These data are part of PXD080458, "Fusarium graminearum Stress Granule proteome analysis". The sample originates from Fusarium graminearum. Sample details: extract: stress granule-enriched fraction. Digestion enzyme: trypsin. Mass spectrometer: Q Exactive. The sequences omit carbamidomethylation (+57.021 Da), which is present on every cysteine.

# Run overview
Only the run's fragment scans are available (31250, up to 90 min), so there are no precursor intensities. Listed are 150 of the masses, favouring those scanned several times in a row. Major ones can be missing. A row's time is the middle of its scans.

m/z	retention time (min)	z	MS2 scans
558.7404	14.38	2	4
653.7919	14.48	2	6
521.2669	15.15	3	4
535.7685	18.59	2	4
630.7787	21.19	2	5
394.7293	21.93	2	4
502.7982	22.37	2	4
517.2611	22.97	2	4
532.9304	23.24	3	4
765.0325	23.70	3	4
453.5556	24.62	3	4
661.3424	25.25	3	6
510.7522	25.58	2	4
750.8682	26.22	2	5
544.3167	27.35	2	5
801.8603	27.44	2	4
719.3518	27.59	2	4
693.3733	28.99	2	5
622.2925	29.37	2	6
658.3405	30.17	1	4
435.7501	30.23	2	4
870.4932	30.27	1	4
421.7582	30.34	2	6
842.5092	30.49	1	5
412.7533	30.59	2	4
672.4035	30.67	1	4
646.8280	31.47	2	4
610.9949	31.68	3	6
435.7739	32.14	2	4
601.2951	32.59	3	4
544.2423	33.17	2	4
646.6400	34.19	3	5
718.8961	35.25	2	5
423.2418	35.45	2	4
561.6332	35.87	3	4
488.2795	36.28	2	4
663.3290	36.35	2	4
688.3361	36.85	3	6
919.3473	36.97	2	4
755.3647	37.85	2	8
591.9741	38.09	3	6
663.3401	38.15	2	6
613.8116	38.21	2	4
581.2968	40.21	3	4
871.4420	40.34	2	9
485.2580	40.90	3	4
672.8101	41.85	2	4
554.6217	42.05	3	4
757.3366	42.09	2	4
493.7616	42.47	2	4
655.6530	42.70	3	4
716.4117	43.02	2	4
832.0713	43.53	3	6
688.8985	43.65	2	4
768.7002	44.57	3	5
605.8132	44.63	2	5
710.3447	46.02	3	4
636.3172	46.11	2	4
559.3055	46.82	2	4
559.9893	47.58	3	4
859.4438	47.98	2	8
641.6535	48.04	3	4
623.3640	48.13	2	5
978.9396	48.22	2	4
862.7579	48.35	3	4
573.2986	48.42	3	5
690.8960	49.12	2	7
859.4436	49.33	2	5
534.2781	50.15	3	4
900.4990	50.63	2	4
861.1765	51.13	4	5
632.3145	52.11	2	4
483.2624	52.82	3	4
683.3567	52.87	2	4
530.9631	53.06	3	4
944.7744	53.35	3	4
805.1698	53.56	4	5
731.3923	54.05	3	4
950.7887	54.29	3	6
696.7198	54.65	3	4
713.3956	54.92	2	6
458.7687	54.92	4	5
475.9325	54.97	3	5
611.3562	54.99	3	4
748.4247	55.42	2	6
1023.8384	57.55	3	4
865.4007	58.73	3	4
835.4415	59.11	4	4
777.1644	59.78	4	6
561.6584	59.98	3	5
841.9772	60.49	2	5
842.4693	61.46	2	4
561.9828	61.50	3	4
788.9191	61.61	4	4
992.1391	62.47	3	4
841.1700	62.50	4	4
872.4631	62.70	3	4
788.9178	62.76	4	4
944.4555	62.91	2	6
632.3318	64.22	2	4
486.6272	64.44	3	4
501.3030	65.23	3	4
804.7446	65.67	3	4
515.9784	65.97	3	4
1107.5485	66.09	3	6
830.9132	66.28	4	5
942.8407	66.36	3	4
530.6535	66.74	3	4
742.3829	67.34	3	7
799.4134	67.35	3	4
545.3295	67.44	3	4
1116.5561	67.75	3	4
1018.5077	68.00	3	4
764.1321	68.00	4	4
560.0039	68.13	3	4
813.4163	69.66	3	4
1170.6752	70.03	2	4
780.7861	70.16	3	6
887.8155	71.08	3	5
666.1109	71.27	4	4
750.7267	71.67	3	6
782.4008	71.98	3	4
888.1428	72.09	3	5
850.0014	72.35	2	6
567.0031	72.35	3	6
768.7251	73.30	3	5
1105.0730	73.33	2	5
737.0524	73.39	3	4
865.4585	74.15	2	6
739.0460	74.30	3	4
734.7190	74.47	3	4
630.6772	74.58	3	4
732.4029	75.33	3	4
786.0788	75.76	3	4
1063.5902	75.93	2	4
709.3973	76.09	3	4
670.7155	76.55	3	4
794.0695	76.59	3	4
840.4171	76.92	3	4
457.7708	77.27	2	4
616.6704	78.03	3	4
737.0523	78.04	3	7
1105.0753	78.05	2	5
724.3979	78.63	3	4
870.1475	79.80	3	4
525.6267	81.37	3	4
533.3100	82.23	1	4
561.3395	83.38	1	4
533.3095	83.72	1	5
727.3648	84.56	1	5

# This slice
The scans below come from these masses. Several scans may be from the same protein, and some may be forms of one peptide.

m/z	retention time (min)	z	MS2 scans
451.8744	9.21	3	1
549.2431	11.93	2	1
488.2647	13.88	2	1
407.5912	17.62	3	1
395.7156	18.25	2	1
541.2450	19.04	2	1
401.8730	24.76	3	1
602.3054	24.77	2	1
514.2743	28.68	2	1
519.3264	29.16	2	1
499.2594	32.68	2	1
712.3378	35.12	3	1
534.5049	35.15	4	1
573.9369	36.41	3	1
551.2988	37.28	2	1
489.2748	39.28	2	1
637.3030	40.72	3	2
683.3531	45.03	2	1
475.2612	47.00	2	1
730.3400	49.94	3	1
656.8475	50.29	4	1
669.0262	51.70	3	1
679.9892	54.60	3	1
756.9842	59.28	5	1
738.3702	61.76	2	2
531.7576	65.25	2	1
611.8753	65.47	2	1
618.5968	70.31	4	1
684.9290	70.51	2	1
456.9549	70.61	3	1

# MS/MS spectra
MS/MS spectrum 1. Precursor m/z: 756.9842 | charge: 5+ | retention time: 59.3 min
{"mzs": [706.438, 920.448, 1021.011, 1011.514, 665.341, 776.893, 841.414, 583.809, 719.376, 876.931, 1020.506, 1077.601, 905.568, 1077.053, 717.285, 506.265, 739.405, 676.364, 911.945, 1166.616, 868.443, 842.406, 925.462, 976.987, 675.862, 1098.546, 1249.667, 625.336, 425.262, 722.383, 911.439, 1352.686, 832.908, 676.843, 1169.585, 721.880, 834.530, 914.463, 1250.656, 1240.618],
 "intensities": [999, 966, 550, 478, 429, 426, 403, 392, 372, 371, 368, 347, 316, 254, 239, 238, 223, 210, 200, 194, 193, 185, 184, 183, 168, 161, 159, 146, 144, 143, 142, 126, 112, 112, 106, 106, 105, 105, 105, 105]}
Fragment annotation: y3 +HLR at 425.262; y6 +PAI at 706.438; y7 +K at 834.530; y8 +A at 905.568; y12 at 1249.667; y12²⁺ at 625.336; y13²⁺ +T at 675.862; y14²⁺ +S at 719.376; y15²⁺ +D at 776.893; y16²⁺ +E at 841.414; y17²⁺ +A at 876.931; y18²⁺ +S at 920.448; y19²⁺ +I at 976.987; y20²⁺ +S at 1020.506; y21²⁺ +I at 1077.053; b9 at 925.462; b13 at 1352.686; b13²⁺ at 676.843; y16-NH3²⁺ at 832.908; y18-H2O²⁺ at 911.439; y18-NH3²⁺ at 911.945; y13²⁺ iso1 at 676.364; y20²⁺ iso1 at 1021.011
Proposed peptide: GEPADKIDVEGLQYIISISAEDSTGDGDAKPAIHLR [0.99]

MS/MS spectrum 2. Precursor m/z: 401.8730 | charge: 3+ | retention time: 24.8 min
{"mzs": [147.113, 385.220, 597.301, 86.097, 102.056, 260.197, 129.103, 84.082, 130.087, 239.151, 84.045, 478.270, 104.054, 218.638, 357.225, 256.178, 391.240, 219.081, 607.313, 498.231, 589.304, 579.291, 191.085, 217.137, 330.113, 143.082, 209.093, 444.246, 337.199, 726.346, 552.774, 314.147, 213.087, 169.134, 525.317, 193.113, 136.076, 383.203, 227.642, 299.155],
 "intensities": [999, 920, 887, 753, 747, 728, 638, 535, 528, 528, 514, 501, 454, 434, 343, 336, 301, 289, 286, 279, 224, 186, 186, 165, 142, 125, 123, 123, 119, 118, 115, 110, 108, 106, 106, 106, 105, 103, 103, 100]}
Fragment annotation: y1 +K at 147.113; y2 +L at 260.197; y3 +M at 391.240; y4 +S at 478.270; y5 +E at 607.313; y9²⁺ at 552.774; b2 +VR at 256.178; b3 +E at 385.220; b3²⁺ at 193.113; b5 +PD at 597.301; b5²⁺ at 299.155; b6 +E at 726.346; y1-H2O at 129.103; y1-NH3 at 130.087; y5-H2O at 589.304; b2-NH3 at 239.151; b5-H2O at 579.291; a3 at 357.225; int. SM-CO at 191.085; int. PD at 213.087; int. SM at 219.081; int. REP at 383.203; int. REPD at 498.231; imm. E-H2O at 84.045; imm. K-NH3 at 84.082; imm. L/I at 86.097; imm. E at 102.056; imm. M at 104.054
Proposed peptide: VREPDESMLK [0.99]

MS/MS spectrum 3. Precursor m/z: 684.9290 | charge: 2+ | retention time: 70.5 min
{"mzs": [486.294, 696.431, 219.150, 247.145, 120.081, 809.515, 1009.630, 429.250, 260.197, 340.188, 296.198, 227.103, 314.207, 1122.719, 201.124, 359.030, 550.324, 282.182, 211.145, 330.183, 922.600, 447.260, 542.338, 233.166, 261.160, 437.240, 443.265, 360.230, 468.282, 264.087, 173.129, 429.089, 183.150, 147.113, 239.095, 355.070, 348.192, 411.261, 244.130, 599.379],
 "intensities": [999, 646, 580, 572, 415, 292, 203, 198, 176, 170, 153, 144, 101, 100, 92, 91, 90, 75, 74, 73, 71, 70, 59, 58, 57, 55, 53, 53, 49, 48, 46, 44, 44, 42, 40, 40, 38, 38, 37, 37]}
Fragment annotation: y1 +K at 147.113; y2 +L at 260.197; y4 +PE at 486.294; y5 +I at 599.379; y6 +P at 696.431; y7 +I at 809.515; y8 +I at 922.600; y9 +S at 1009.630; y10 +L at 1122.719; b2 +VF at 247.145; b3 +L at 360.230; b4 +S at 447.260; y4-H2O at 468.282; b4-H2O at 429.250; b5-H2O at 542.338; a2 at 219.150; int. LS-CO at 173.129; int. IP-CO at 183.150; int. LS at 201.124; int. IP at 211.145; int. PE at 227.103; int. FL-CO at 233.166; int. FL at 261.160; int. LSI-H2O at 296.198; int. LSI at 314.207; int. FLS-H2O at 330.183; int. IPE at 340.188; int. FLS at 348.192; int. SIIP at 411.261; int. PIPE at 437.240; int. PIPEL at 550.324; imm. F at 120.081
Proposed peptide: VFLSIIPIPELK [0.99]

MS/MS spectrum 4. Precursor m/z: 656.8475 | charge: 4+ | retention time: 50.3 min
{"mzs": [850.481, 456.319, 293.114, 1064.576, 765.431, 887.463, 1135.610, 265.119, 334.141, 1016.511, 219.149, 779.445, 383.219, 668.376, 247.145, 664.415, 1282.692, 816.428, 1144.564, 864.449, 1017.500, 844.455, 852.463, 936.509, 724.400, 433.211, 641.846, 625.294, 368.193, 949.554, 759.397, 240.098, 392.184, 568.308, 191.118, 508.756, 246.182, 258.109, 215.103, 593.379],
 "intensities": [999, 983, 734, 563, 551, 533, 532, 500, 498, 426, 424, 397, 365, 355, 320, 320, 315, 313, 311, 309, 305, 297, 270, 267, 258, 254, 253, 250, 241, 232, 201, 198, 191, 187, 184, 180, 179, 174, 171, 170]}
Fragment annotation: y2 +VK at 246.182; y4 +PL at 456.319; y5 +H at 593.379; y6 +A at 664.415; y7 +D at 779.445; y8 +A at 850.481; y9 +V at 949.554; y10 +D at 1064.576; y11 +A at 1135.610; y11²⁺ at 568.308; y12 +F at 1282.692; y12²⁺ at 641.846; b2 +YE at 293.114; b3 +V at 392.184; b7 at 759.397; b8 +G at 816.428; b9 +A at 887.463; b10 +E at 1016.511; b10²⁺ at 508.756; b11 +Q at 1144.564; a2 at 265.119; int. DV at 215.103; int. VF-CO at 219.149; int. EQ-H2O at 240.098; int. VF at 247.145; int. EQ at 258.109; int. FAD at 334.141; int. PAAGA at 368.193; int. VFAD at 433.211
Proposed peptide: YEVKPAAGAEQVVFADVADAHPLVK [0.99]

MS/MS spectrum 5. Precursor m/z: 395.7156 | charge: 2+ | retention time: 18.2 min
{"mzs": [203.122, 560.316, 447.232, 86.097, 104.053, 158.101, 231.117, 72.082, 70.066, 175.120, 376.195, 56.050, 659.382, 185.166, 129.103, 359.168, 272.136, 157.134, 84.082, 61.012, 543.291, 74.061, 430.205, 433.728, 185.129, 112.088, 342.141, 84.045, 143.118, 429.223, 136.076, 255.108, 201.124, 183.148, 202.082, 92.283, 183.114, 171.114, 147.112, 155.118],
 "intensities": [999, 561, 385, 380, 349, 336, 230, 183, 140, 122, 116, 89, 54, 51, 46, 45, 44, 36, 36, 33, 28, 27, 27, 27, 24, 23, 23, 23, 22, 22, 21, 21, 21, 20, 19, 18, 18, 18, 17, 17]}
Fragment annotation: y1 +R at 175.120; y3 +SN at 376.195; y4 +A at 447.232; y5 +I at 560.316; y6 +V at 659.382; b2 +MV at 231.117; y2-NH3 at 272.136; y3-NH3 at 359.168; y4-H2O at 429.223; y4-NH3 at 430.205; y5-NH3 at 543.291; a2 at 203.122; int. IA-CO at 157.134; int. IA at 185.129; int. SN at 202.082; imm. V at 72.082; imm. L/I at 86.097; imm. M at 104.053; imm. R-NH3 at 112.088
Proposed peptide: MVIASNR [0.99]

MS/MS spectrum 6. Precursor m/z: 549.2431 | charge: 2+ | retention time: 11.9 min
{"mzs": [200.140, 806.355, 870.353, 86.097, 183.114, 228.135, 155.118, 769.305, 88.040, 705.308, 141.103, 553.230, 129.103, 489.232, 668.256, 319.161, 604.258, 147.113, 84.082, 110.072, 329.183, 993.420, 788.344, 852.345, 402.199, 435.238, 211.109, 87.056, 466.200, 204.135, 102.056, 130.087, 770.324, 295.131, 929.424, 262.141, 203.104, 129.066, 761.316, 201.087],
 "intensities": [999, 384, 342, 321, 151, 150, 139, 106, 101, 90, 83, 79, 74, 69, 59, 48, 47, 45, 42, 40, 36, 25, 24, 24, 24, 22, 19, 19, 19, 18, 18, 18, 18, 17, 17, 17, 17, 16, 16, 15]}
Fragment annotation: y1 +K at 147.113; y2 +D at 262.141; y3 +G at 319.161; y4 +M[Oxidation] at 466.200; y5 +S at 553.230; y6 +D at 668.256; y7 +T at 769.305; y8 +T at 870.353; b2 +NI at 228.135; b3 +T at 329.183; y1-H2O at 129.103; y1-NH3 at 130.087; y4-CH4SO at 402.199; y5-CH4SO at 489.232; y6-CH4SO at 604.258; y7-CH4SO at 705.308; y8-CH4SO at 806.355; y8-H2O at 852.345; b2-NH3 at 211.109; b7-H2O at 761.316; a1 at 87.056; a2 at 200.140; int. TT at 203.104; imm. K-NH3 at 84.082; imm. L/I at 86.097; imm. D at 88.040
Proposed peptide: NITTDSM[Oxidation]GDK [0.99]

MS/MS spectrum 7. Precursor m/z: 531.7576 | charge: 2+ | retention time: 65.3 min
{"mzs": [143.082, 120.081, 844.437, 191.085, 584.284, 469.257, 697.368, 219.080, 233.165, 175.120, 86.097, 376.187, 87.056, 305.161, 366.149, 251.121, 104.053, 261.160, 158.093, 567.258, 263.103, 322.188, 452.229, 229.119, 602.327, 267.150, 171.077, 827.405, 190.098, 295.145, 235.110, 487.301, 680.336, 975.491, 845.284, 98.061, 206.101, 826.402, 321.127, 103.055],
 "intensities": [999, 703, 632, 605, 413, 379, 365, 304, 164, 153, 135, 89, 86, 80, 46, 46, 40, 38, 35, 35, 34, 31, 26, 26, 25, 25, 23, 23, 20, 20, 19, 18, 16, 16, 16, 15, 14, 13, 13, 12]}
Fragment annotation: y1 +R at 175.120; y2 +F at 322.188; y3 +F at 469.257; y4 +D at 584.284; y5 +L at 697.368; y6 +F at 844.437; b2 +SM at 219.080; b3 +F at 366.149; y1-NH3 at 158.093; y2-NH3 at 305.161; y3-NH3 at 452.229; y4-NH3 at 567.258; y5-NH3 at 680.336; y6-NH3 at 827.405; a2 at 191.085; int. LD at 229.119; int. FL-CO at 233.165; int. DF-CO at 235.110; int. FL at 261.160; int. DF at 263.103; int. FF-CO at 267.150; int. FF at 295.145; int. FLD at 376.187; imm. L/I at 86.097; imm. M at 104.053; imm. F at 120.081
Proposed peptide: SMFLDFFR [0.99]

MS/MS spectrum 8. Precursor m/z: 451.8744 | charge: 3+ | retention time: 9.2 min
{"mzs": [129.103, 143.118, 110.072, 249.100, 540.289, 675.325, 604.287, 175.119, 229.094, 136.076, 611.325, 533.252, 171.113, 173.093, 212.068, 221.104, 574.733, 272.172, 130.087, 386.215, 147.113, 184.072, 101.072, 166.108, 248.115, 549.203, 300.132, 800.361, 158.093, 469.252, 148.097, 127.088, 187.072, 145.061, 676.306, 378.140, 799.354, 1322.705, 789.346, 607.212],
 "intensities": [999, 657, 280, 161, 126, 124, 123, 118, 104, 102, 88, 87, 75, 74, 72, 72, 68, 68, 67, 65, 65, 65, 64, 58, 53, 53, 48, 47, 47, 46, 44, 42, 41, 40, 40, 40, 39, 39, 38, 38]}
Fragment annotation: no ion series assigned
Proposed peptide: not identified

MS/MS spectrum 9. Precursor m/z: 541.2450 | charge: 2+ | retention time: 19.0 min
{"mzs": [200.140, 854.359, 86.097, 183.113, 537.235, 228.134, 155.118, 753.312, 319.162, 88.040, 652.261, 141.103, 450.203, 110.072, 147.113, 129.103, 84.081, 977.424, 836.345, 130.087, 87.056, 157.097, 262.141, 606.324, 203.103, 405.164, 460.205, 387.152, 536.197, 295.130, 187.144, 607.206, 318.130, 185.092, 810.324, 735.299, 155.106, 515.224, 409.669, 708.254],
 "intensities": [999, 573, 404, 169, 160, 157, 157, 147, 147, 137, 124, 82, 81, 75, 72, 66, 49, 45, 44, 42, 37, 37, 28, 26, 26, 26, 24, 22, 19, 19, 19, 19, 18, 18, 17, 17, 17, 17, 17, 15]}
Compared with scan 6, the neutral mass is about 16.00 Da lighter. Shared peaks include that scan's b2, y1, y2 and y3. Shifted by that mass: that scan's y4 to 450.203, y5 to 537.235, y6 to 652.261, y7 to 753.312, y8 to 854.359.
Fragment annotation: y1 +K at 147.113; y2 +D at 262.141; y3 +G at 319.162; y4 +M at 450.203; y5 +S at 537.235; y6 +D at 652.261; y7 +T at 753.312; y8 +T at 854.359; b2 +NI at 228.134; y1-H2O at 129.103; y1-NH3 at 130.087; y7-H2O at 735.299; y8-H2O at 836.345; a1 at 87.056; a2 at 200.140; int. TT-H2O at 185.092; int. TT at 203.103; int. TTD at 318.130; int. TTDS at 405.164; imm. K-NH3 at 84.081; imm. L/I at 86.097; imm. D at 88.040
Proposed peptide: NITTDSMGDK [0.99]

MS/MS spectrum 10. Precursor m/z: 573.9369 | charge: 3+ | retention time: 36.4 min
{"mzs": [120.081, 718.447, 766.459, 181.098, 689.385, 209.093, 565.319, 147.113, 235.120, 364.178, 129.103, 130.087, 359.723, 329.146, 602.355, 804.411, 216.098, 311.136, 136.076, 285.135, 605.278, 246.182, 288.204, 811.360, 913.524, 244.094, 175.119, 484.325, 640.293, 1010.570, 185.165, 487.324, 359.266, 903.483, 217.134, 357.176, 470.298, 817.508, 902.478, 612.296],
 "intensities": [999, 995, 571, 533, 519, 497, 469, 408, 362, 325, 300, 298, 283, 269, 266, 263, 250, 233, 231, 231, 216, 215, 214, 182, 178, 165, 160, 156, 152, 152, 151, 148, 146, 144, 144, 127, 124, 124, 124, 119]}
Fragment annotation: no ion series assigned
Proposed peptide: not identified

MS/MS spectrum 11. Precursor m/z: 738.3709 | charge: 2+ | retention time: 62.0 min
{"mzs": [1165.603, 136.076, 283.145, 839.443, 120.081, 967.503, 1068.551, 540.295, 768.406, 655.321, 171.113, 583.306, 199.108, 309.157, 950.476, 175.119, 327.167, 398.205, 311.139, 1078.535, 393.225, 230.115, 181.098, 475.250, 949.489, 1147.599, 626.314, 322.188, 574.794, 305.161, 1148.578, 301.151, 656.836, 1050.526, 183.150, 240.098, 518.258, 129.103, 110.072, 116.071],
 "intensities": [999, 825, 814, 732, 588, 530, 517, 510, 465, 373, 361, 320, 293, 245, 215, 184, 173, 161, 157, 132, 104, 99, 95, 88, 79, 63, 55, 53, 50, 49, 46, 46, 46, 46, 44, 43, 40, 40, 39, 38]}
Fragment annotation: no ion series assigned
Proposed peptide: no peptide assigned

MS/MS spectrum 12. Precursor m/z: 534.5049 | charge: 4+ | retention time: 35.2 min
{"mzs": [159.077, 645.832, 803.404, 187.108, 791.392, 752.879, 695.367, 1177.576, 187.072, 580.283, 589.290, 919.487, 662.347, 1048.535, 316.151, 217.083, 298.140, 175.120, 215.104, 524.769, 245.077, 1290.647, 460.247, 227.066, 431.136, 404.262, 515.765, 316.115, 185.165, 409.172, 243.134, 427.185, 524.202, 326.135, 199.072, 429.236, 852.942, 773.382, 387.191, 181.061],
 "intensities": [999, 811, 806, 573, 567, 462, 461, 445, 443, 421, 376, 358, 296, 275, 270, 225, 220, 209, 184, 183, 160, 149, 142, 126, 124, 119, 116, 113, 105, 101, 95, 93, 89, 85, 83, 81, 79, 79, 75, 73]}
Fragment annotation: y1 +R at 175.120; y3 +TK at 404.262; y5 +EE at 662.347; y6 +E at 791.392; y7 +K at 919.487; y7²⁺ at 460.247; y8 +E at 1048.535; y8²⁺ at 524.769; y9 +E at 1177.576; y9²⁺ at 589.290; y10 +I at 1290.647; y10²⁺ at 645.832; y11²⁺ +V at 695.367; y12²⁺ +D at 752.879; y13²⁺ +T at 803.404; y14²⁺ +V at 852.942; b2 +DA at 187.072; b3 +E at 316.115; y6-H2O at 773.382; y6-H2O²⁺ at 387.191; y8-H2O²⁺ at 515.765; y9-H2O²⁺ at 580.283; a2 at 159.077; int. DV-CO at 187.108; int. TD-H2O at 199.072; int. DV at 215.104; int. TD at 217.083; int. ED-H2O at 227.066; int. IE at 243.134; int. ED at 245.077; int. DVT-H2O at 298.140; int. DVT at 316.151; int. TDVI at 429.236
Proposed peptide: DAEDVTDVIEEKEEETKR [0.99]

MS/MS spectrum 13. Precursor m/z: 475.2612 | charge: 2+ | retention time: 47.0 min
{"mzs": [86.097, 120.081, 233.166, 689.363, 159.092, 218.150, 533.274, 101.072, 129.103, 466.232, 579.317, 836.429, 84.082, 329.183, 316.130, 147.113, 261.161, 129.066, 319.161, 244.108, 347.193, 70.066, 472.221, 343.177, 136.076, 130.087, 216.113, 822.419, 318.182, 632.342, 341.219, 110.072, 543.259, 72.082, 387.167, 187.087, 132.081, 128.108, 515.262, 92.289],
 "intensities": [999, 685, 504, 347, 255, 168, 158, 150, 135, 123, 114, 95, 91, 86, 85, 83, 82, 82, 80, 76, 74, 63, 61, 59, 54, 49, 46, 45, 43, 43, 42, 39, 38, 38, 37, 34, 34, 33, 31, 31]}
Fragment annotation: y1 +K at 147.113; y2 +A at 218.150; y3 +E at 347.193; y4 +W at 533.274; y5 +V at 632.342; y6 +G at 689.363; y7 +F at 836.429; b2 +LF at 261.161; b3 +G at 318.182; y1-H2O at 129.103; y1-NH3 at 130.087; y3-H2O at 329.183; y4-H2O at 515.262; a2 at 233.166; int. WE at 316.130; int. GVW at 343.177; int. WEA at 387.167; int. GVWE at 472.221; imm. V at 72.082; imm. K-NH3 at 84.082; imm. L/I at 86.097; imm. F at 120.081; imm. W at 159.092
Proposed peptide: LFGVWEAK [0.99]
Further peaks fit a co-eluting peptide: GAGWLFGDK, charge 2, m/z 475.74; its peaks: b2 at 129.066; y3 at 319.161; y4 at 466.232; y5 at 579.317; y7 at 822.419

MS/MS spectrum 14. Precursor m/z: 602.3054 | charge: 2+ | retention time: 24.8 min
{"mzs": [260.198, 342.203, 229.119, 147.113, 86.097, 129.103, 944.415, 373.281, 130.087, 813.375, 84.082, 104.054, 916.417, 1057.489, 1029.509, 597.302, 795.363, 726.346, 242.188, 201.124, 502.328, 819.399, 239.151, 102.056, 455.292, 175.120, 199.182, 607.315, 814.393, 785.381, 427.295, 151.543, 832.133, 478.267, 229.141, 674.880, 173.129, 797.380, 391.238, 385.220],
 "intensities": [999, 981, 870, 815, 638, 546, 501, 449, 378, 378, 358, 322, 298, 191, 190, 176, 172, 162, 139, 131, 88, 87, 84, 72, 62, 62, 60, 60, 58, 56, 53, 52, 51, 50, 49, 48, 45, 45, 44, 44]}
The same neutral mass as scan 2, at another charge and at about the same time. Shared peaks include that scan's b3, b5, b6, y1, y2, y3, y4 and y5.
Fragment annotation: y1 +K at 147.113; y2 +L at 260.198; y3 +M at 391.238; y4 +S at 478.267; y5 +E at 607.315; y7 +PD at 819.399; b3 +VRE at 385.220; b5 +PD at 597.302; b6 +E at 726.346; b7 +S at 813.375; b8 +M at 944.415; b9 +L at 1057.489; y1-H2O at 129.103; y1-NH3 at 130.087; y2-H2O at 242.188; b2-NH3 at 239.151; b7-H2O at 795.363; a7 at 785.381; a8 at 916.417; a9 at 1029.509; imm. K-NH3 at 84.082; imm. L/I at 86.097; imm. E at 102.056; imm. M at 104.054
Proposed peptide: VREPDESMLK [0.99]

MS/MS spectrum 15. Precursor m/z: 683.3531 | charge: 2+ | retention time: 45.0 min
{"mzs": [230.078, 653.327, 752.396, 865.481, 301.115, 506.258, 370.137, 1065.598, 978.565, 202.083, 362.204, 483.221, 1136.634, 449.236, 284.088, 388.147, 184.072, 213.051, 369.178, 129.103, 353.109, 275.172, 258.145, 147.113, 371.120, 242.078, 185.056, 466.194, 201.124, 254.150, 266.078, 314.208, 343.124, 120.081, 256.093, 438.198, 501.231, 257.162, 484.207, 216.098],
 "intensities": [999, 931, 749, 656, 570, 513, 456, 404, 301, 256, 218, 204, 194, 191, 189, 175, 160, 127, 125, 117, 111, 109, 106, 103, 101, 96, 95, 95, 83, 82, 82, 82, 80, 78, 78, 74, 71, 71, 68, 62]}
Fragment annotation: y1 +K at 147.113; y2 +Q at 275.172; y3 +S at 362.204; y4 +S at 449.236; y5 +G at 506.258; y6 +F at 653.327; y7 +V at 752.396; y8 +L at 865.481; y9 +L at 978.565; y10 +S at 1065.598; y11 +A at 1136.634; b2 +ND at 230.078; b3 +A at 301.115; b4 +S at 388.147; b5 +L at 501.231; y1-H2O at 129.103; y2-H2O at 257.162; y2-NH3 at 258.145; b2-NH3 at 213.051; b3-NH3 at 284.088; b4-H2O at 370.137; b4-NH3 at 371.120; b5-H2O at 483.221; b5-NH3 at 484.207; a2 at 202.083; int. SL at 201.124; int. SQ at 216.098; int. SLL at 314.208; imm. F at 120.081
Proposed peptide: NDASLLVFGSSQK [0.99]

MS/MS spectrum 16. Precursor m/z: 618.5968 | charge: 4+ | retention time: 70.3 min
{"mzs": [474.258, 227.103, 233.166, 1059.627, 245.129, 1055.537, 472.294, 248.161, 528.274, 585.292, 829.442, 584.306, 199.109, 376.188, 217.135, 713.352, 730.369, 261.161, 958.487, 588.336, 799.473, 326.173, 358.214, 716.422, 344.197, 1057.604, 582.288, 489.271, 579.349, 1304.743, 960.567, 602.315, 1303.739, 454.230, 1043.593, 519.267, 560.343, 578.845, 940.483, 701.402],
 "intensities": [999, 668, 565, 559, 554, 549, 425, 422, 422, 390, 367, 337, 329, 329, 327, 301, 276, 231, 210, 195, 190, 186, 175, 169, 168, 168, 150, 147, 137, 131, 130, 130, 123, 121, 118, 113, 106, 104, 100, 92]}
Fragment annotation: y2 +TK at 248.161; y4 +PE at 474.258; y5 +Q at 602.315; y6 +Q at 730.369; y7 +V at 829.442; y8 +E at 958.487; y9 +P at 1055.537; y9²⁺ at 528.274; b2 +FL at 261.161; b3 +D at 376.188; b4 +L at 489.271; b5 +V at 588.336; b8 +KPF at 960.567; b9 +V at 1059.627; b10²⁺ +P at 578.845; b11 +F at 1303.739; y5-H2O at 584.306; y5-NH3 at 585.292; y6-NH3 at 713.352; y8-H2O at 940.483; y9-H2O²⁺ at 519.267; a2 at 233.166; a5 at 560.343; int. PE-CO at 199.109; int. PF-CO at 217.135; int. PE at 227.103; int. PF at 245.129; int. PEV at 326.173; int. PFV at 344.197; int. PFL at 358.214; int. PEVQ at 454.230; int. VKPF at 472.294; int. PEVQQ at 582.288; int. PFVPFL at 701.402; b10²⁺ iso1 at 579.349; b11 iso1 at 1304.743
Proposed peptide: FLDLVKPFVPFLPEVQQPETK [0.99]

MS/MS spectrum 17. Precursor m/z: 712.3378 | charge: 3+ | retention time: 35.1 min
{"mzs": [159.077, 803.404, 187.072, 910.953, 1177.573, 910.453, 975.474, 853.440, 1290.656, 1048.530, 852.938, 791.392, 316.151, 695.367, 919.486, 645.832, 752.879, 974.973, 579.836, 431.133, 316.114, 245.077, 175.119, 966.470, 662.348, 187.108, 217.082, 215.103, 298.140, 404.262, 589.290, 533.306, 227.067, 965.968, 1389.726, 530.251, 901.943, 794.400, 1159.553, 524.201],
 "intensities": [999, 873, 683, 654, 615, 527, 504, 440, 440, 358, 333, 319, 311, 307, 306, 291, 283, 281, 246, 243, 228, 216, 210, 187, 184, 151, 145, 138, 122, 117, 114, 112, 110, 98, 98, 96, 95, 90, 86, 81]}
Same neutral mass as scan 12, in a different charge state and at about the same time. The peaks in common include scan 12's y9, y9²⁺, y10, y10²⁺, y11²⁺, y12²⁺, y13²⁺ and y14²⁺.
Fragment annotation: y1 +R at 175.119; y3 +TK at 404.262; y4 +E at 533.306; y5 +E at 662.348; y6 +E at 791.392; y7 +K at 919.486; y8 +E at 1048.530; y9 +E at 1177.573; y9²⁺ at 589.290; y10 +I at 1290.656; y10²⁺ at 645.832; y11 +V at 1389.726; y11²⁺ at 695.367; y12²⁺ +D at 752.879; y13²⁺ +T at 803.404; y14²⁺ +V at 852.938; y15²⁺ +D at 910.453; y16²⁺ +E at 974.973; b2 +DA at 187.072; b3 +E at 316.114; y9-H2O at 1159.553; y13-H2O²⁺ at 794.400; y15-NH3²⁺ at 901.943; y16-H2O²⁺ at 965.968; a2 at 159.077; int. DV-CO at 187.108; int. DV at 215.103; int. TD at 217.082; int. ED-H2O at 227.067; int. ED at 245.077; int. DVT-H2O at 298.140; int. DVT at 316.151; y14²⁺ iso1 at 853.440; y15²⁺ iso1 at 910.953; y16-H2O²⁺ iso1 at 966.470; y16²⁺ iso1 at 975.474
Proposed peptide: DAEDVTDVIEEKEEETKR [0.99]

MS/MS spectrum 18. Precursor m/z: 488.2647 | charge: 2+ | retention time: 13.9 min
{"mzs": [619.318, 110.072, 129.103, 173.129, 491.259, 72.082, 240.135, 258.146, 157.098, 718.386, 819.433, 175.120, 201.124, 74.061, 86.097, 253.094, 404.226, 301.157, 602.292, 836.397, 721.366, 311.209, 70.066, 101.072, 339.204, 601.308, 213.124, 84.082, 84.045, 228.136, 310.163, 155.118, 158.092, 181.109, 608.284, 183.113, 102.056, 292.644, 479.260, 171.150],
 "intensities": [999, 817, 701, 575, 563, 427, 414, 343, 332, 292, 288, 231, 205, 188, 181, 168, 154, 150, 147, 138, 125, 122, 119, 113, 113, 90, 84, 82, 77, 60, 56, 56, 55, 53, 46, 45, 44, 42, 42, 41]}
Fragment annotation: y1 +R at 175.120; y4 +GTA at 404.226; y5 +S at 491.259; y6 +Q at 619.318; y6²⁺ at 310.163; y7 +V at 718.386; y8 +T at 819.433; b2 +GV at 157.098; b3 +T at 258.146; y1-NH3 at 158.092; y6-H2O at 601.308; y6-NH3 at 602.292; y6-H2O²⁺ at 301.157; b3-H2O at 240.135; b4-H2O at 339.204; a2 at 129.103; parent-H2O²⁺ at 479.260; int. VT-CO at 173.129; int. VT-H2O at 183.113; int. VT at 201.124; int. VQ at 228.136; imm. V at 72.082; imm. T at 74.061; imm. Q-NH3 at 84.045; imm. Q at 101.072
Proposed peptide: GVTVQSGTAR [0.99]

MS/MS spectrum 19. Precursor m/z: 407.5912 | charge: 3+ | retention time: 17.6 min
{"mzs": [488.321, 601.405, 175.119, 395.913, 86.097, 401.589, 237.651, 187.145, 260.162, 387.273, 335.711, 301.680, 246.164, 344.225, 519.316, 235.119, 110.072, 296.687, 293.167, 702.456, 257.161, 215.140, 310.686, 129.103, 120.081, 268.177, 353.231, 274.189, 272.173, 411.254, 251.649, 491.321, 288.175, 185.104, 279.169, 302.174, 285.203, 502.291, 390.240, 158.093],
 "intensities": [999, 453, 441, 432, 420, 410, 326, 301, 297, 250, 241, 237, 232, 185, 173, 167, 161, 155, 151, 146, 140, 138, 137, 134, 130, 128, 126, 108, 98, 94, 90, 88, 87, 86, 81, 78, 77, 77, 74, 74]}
Fragment annotation: y1 +R at 175.119; y2 +V at 274.189; y3 +L at 387.273; y4 +T at 488.321; y5 +L at 601.405; y6 +T at 702.456; b2 +KR at 285.203; b4 +PH at 519.316; b4²⁺ at 260.162; b5²⁺ +T at 310.686; y1-NH3 at 158.093; y2-NH3 at 257.161; y7-H2O²⁺ at 411.254; b2-NH3 at 268.177; b4-NH3 at 502.291; b4-NH3²⁺ at 251.649; b5-H2O²⁺ at 301.680; b5-NH3²⁺ at 302.174; a4 at 491.321; parent-H2O³⁺ at 401.589; int. TL-CO at 187.145; int. TL at 215.140; int. PH at 235.119; imm. L/I at 86.097; imm. H at 110.072
Proposed peptide: KRPHTLTLVR [0.99]

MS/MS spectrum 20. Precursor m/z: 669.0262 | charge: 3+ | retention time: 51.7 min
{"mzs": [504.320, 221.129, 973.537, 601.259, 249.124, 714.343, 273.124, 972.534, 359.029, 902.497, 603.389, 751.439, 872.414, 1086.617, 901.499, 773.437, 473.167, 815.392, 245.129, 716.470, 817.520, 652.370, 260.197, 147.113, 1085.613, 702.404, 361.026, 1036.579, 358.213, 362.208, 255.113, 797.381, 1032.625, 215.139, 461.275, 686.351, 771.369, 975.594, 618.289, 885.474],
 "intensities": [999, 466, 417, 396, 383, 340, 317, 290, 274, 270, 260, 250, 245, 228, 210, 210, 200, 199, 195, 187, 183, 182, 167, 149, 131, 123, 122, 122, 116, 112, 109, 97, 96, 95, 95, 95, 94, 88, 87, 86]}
Fragment annotation: y1 +K at 147.113; y2 +L at 260.197; y4 +PF at 504.320; y5 +V at 603.389; y6 +L at 716.470; y7 +T at 817.520; y9 +GT at 975.594; b5 at 601.259; b6 +L at 714.343; b7 +T at 815.392; b8 +G at 872.414; b7-H2O at 797.381; a6 at 686.351; int. PFL at 358.213
Proposed peptide: GREEELTGTGGTTLVPFLK [0.99]

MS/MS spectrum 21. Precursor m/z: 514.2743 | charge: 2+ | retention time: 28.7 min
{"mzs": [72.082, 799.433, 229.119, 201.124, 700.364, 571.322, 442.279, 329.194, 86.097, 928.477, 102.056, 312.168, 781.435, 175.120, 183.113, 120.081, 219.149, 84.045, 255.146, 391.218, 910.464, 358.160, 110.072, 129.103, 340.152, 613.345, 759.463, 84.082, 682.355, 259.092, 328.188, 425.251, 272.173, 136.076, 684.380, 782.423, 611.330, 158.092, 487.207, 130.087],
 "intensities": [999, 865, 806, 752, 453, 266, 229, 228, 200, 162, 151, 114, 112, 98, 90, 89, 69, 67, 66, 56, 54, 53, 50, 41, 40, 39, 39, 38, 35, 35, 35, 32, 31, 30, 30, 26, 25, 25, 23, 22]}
Fragment annotation: y1 +R at 175.120; y2 +P at 272.173; y3 +G at 329.194; y4 +I at 442.279; y5 +E at 571.322; y6 +E at 700.364; y7 +V at 799.433; y8 +E at 928.477; b2 +VE at 229.119; b3 +V at 328.188; y1-NH3 at 158.092; y2-NH3 at 255.146; y3-NH3 at 312.168; y4-NH3 at 425.251; y6-H2O at 682.355; y7-H2O²⁺ at 391.218; y8-H2O at 910.464; a2 at 201.124; int. EE at 259.092; int. EVE-H2O at 340.152; int. EVE at 358.160; int. EVEE at 487.207; imm. V at 72.082; imm. E-H2O at 84.045; imm. L/I at 86.097; imm. E at 102.056
Proposed peptide: VEVEEIGPR [0.99]

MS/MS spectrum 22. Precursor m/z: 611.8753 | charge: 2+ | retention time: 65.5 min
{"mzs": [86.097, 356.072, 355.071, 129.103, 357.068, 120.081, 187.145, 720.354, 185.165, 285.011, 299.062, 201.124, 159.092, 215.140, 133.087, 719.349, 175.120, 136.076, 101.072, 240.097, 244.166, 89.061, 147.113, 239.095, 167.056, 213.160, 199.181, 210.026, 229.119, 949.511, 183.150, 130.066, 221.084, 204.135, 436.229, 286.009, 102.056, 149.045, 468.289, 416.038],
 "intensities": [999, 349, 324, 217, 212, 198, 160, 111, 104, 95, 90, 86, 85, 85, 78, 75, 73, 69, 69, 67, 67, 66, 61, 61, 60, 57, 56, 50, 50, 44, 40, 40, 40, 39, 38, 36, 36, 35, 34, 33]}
Fragment annotation: no ion series assigned
Proposed peptide: no peptide assigned

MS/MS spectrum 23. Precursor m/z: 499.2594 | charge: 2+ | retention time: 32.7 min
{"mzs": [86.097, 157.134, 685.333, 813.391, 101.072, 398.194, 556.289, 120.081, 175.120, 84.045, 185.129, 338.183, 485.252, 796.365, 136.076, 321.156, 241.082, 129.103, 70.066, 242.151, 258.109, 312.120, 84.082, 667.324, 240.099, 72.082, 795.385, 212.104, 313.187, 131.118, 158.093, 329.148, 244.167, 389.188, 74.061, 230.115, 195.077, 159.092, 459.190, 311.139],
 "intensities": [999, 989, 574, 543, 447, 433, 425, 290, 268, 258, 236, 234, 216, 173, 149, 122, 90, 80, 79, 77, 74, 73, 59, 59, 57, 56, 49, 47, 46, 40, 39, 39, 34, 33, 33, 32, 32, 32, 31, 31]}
Fragment annotation: y1 +R at 175.120; y2 +Y at 338.183; y3 +F at 485.252; y4 +A at 556.289; y5 +E at 685.333; y6 +Q at 813.391; b2 +AL at 185.129; b3 +Q at 313.187; y1-NH3 at 158.093; y2-NH3 at 321.156; y5-H2O at 667.324; y6-H2O at 795.385; y6-NH3 at 796.365; y6-H2O²⁺ at 398.194; a2 at 157.134; int. QE-CO at 230.115; int. QE-H2O at 240.099; int. LQ at 242.151; int. QE at 258.109; int. FY at 311.139; int. QEA at 329.148; imm. E-H2O at 84.045; imm. L/I at 86.097; imm. Q at 101.072; imm. F at 120.081; imm. Y at 136.076
Proposed peptide: ALQEAFYR [0.99]

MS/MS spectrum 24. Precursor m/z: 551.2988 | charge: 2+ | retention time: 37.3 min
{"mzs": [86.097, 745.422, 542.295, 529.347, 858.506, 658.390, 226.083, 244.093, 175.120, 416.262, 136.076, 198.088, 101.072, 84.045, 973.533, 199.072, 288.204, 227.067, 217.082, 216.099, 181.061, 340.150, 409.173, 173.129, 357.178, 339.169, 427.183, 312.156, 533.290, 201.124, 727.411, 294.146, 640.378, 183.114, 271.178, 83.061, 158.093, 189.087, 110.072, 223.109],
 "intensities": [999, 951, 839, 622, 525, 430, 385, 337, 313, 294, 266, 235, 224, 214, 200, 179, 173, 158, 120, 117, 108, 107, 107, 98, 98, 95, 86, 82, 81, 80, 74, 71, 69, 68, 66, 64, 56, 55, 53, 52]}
Fragment annotation: y1 +R at 175.120; y2 +L at 288.204; y3 +Q at 416.262; y4 +L at 529.347; y5 +E at 658.390; y6 +S at 745.422; y7 +L at 858.506; y8 +D at 973.533; b2 +QD at 244.093; b3 +L at 357.178; y1-NH3 at 158.093; y2-NH3 at 271.178; y5-H2O at 640.378; y6-H2O at 727.411; b2-H2O at 226.083; b2-NH3 at 227.067; b3-H2O at 339.169; b3-NH3 at 340.150; b4-NH3 at 427.183; a1 at 101.072; a2 at 216.099; parent-H2O²⁺ at 542.295; int. LS-CO at 173.129; int. LS-H2O at 183.114; int. SE-CO at 189.087; int. SE-H2O at 199.072; int. LS at 201.124; int. SE at 217.082; imm. E-H2O at 84.045; imm. L/I at 86.097
Proposed peptide: QDLSELQLR [0.99]

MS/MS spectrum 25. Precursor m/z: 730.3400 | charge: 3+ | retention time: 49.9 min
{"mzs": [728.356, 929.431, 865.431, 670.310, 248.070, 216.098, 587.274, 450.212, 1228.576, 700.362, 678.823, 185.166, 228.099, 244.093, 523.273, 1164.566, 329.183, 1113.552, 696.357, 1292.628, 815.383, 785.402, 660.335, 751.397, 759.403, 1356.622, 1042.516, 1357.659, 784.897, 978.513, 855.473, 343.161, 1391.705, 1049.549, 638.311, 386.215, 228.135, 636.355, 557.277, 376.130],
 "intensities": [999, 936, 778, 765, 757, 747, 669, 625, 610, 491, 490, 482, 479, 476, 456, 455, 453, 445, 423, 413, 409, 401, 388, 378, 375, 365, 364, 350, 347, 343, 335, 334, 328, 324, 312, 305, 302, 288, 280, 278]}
Fragment annotation: y3 +QM[Oxidation]R at 450.212; y4 +H at 587.274; y5 +L at 700.362; y6 +D at 815.383; y7 +N at 929.431; y8 +L at 1042.516; y9 +A at 1113.552; y9²⁺ at 557.277; y10 +D at 1228.576; y11 +Q at 1356.622; y11²⁺ at 678.823; y12²⁺ +V at 728.356; y13²⁺ +I at 784.897; y3-CH4SO at 386.215; y4-CH4SO at 523.273; y7-CH4SO at 865.431; y8-CH4SO at 978.513; y9-CH4SO at 1049.549; y11-NH3²⁺ at 670.310; y12-CH4SO at 1391.705; y12-CH4SO²⁺ at 696.357; b3-H2O at 228.099; int. SQ at 216.098; int. VQ at 228.135; int. QD at 244.093; int. SC at 248.070; int. SQI at 329.183; int. VQD at 343.161; int. CSQ at 376.130; y13²⁺ iso1 at 785.402
Proposed peptide: GTSCSQIVQDALNDLHQM[Oxidation]R [0.99]

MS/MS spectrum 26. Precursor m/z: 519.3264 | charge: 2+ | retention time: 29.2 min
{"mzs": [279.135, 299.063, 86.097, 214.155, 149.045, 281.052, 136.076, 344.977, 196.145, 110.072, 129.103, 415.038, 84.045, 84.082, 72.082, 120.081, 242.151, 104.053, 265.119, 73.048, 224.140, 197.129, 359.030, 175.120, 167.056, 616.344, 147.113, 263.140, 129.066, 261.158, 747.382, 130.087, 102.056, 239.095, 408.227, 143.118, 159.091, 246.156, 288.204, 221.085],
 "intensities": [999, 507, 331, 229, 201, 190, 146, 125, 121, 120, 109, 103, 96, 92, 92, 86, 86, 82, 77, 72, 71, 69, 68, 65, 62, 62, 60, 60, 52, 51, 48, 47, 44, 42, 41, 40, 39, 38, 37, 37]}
Fragment annotation: no ion series assigned
Proposed peptide: not identified

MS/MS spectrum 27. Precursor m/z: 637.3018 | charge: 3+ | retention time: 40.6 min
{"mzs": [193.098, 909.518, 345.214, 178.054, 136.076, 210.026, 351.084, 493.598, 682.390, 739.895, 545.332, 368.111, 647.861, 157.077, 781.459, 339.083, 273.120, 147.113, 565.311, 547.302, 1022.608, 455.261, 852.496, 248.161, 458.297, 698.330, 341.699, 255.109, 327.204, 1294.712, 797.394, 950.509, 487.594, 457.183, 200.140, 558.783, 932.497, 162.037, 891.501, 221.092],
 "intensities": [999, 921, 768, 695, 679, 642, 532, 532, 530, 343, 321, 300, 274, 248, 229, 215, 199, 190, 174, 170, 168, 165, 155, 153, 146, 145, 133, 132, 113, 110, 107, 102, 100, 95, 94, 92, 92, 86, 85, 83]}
Fragment annotation: no ion series assigned
Proposed peptide: no peptide assigned

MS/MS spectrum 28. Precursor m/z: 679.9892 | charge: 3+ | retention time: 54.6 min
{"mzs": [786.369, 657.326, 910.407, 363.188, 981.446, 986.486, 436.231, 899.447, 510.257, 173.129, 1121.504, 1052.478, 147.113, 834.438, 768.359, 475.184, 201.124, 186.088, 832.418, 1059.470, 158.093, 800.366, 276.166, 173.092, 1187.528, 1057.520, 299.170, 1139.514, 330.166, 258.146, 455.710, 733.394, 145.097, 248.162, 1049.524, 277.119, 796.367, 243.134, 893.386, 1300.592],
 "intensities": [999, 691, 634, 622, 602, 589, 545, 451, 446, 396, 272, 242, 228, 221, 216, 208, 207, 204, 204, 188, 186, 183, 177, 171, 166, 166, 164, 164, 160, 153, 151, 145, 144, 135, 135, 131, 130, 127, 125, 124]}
Fragment annotation: y1 +K at 147.113; y3 +SE at 363.188; y4 +F at 510.257; y5 +F at 657.326; y6 +E at 786.369; y7 +L at 899.447; y8 +S at 986.486; y9 +A at 1057.520; b2 +NA at 186.088; b3 +I at 299.170; b4 +H at 436.231; b8 at 910.407; b8²⁺ at 455.710; b9 +A at 981.446; b10 +A at 1052.478; b11 +S at 1139.514; y2-H2O at 258.146; y3-H2O²⁺ at 173.092; y6-H2O at 768.359; b8-NH3 at 893.386; b11-H2O at 1121.504; a2 at 158.093; int. SL-CO at 173.129; int. SL at 201.124; int. LE at 243.134; int. EF at 277.119; int. SLE at 330.166; int. PFDD at 475.184
Proposed peptide: NAIHPFDDAASLEFFSEK [0.99]

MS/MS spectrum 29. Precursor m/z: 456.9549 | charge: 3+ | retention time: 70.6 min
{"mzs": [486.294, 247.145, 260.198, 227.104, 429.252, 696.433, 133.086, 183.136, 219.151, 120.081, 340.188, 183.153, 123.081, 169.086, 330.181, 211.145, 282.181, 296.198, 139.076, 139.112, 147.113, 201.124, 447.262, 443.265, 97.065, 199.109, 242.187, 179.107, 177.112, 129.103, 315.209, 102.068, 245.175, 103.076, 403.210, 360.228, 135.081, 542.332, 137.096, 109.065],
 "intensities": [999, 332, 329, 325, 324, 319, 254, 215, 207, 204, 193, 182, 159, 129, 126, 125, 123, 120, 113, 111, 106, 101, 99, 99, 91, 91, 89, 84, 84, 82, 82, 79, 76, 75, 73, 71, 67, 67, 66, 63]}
Same neutral mass as scan 3, at another charge and at about the same time. The peaks in common include scan 3's b2, b3, b4, y1, y2, y4 and y6.
Fragment annotation: y1 +K at 147.113; y2 +L at 260.198; y4 +PE at 486.294; y6 +PI at 696.433; b2 +VF at 247.145; b3 +L at 360.228; b4 +S at 447.262; y1-H2O at 129.103; y2-H2O at 242.187; b4-H2O at 429.252; b5-H2O at 542.332; a2 at 219.151; int. PE-CO at 199.109; int. LS at 201.124; int. IP at 211.145; int. PE at 227.104; int. IPE at 340.188; imm. F at 120.081
Proposed peptide: VFLSIIPIPELK [0.99]

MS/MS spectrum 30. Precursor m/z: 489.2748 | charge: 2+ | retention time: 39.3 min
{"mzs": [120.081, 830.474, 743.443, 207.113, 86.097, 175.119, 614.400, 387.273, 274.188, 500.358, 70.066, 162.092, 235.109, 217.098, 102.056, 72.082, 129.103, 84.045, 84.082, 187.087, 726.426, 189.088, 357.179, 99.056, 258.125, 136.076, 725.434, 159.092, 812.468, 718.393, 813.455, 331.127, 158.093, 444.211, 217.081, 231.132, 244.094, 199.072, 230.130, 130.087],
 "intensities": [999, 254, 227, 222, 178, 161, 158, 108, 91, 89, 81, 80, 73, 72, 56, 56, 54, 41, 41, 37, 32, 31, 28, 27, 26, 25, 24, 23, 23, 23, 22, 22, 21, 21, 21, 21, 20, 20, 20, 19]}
Fragment annotation: y1 +R at 175.119; y2 +V at 274.188; y3 +L at 387.273; y4 +L at 500.358; y5 +N at 614.400; y6 +E at 743.443; y7 +S at 830.474; b2 +FS at 235.109; y1-NH3 at 158.093; y6-H2O at 725.434; y7-H2O at 812.468; y7-NH3 at 813.455; b2-H2O at 217.098; a2 at 207.113; int. SE-CO at 189.088; int. SE-H2O at 199.072; int. SE at 217.081; int. EN at 244.094; int. SEN at 331.127; int. ENL at 357.179; int. SENL at 444.211; imm. V at 72.082; imm. E-H2O at 84.045; imm. L/I at 86.097; imm. E at 102.056; imm. F at 120.081
Proposed peptide: FSENLLVR [0.99]

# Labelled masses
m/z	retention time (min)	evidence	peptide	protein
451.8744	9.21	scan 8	unknown	-
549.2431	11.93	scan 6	NITTDSM[Oxidation]GDK	Ribosome production factor 2 homolog (A0A2H3FTT1)
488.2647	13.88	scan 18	GVTVQSGTAR	DNA/RNA-binding protein Alba-like domain-containing protein (A0A2H3GLZ8)
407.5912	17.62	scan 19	KRPHTLTLVR	Ribosome production factor 2 homolog (A0A2H3FTT1)
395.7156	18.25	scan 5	MVIASNR	Translocon Sec61/SecY plug domain-containing protein (A0A2H3GR16)
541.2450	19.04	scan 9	NITTDSMGDK	Ribosome production factor 2 homolog (A0A2H3FTT1)
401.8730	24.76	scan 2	VREPDESMLK	Ribosome production factor 2 homolog (A0A2H3FTT1)
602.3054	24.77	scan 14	VREPDESMLK	Ribosome production factor 2 homolog (A0A2H3FTT1)
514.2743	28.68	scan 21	VEVEEIGPR	Ribosome production factor 2 homolog (A0A2H3FTT1)
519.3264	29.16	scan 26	unknown	-
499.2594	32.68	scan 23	ALQEAFYR	Translocon Sec61/SecY plug domain-containing protein (A0A2H3GR16)
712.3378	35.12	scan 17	DAEDVTDVIEEKEEETKR	Ribosome production factor 2 homolog (A0A2H3FTT1)
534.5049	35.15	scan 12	DAEDVTDVIEEKEEETKR	Ribosome production factor 2 homolog (A0A2H3FTT1)
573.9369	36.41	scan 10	unknown	-
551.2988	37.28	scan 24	QDLSELQLR	Ribosome production factor 2 homolog (A0A2H3FTT1)
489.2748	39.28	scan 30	FSENLLVR	Translocon Sec61/SecY plug domain-containing protein (A0A2H3GR16)
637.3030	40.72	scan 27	unknown	-
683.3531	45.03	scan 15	NDASLLVFGSSQK	Ribosome production factor 2 homolog (A0A2H3FTT1)
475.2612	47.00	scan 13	LFGVWEAK	Translocon Sec61/SecY plug domain-containing protein (A0A2H3GR16)
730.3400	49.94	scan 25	GTSCSQIVQDALNDLHQM[Oxidation]R	Ribosome production factor 2 homolog (A0A2H3FTT1)
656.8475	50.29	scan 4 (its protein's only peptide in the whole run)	YEVKPAAGAEQVVFADVADAHPLVK	Protein YAE1 (A0A2H3GVV9) (rests on one peptide)
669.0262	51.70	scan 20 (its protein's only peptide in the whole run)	GREEELTGTGGTTLVPFLK	Indoleamine 2,3-dioxygenase (A0A4U9EGG9) (rests on one peptide)
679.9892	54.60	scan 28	NAIHPFDDAASLEFFSEK	Ribosome production factor 2 homolog (A0A2H3FTT1)
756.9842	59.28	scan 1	GEPADKIDVEGLQYIISISAEDSTGDGDAKPAIHLR	Ribosome production factor 2 homolog (A0A2H3FTT1)
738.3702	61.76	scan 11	unknown	-
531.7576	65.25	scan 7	SMFLDFFR	Ribosome production factor 2 homolog (A0A2H3FTT1)
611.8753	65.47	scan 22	unknown	-
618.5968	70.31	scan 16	FLDLVKPFVPFLPEVQQPETK	Translocon Sec61/SecY plug domain-containing protein (A0A2H3GR16)
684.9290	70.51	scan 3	VFLSIIPIPELK	DNA/RNA-binding protein Alba-like domain-containing protein (A0A2H3GLZ8)
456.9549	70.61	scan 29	VFLSIIPIPELK	DNA/RNA-binding protein Alba-like domain-containing protein (A0A2H3GLZ8)

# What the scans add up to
- Scans 1, 2, 6, 7, 9, 12, 14, 15, 17, 19, 21, 24, 25 and 28: 11 peptides of Ribosome production factor 2 homolog (FUG_LOCUS257703, A0A2H3FTT1, Gibberella zeae). These scans cover residues 35-53, 64-104, 162-205, 221-229, 237-246, 262-271, 280-288 and 299-316 of its 319 residues.
- Scans 3, 18 and 29: 2 peptides of DNA/RNA-binding protein Alba-like domain-containing protein (FUG_LOCUS179065, A0A2H3GLZ8, Gibberella zeae). These scans cover residues 186-197 and 201-210 of its 210 residues.
- Scans 5, 13, 16, 23 and 30: 5 peptides of Translocon Sec61/SecY plug domain-containing protein (FUG_LOCUS237212, A0A2H3GR16, Gibberella zeae). These scans cover residues 6-26, 68-74, 231-238 and 314-329 of its 476 residues.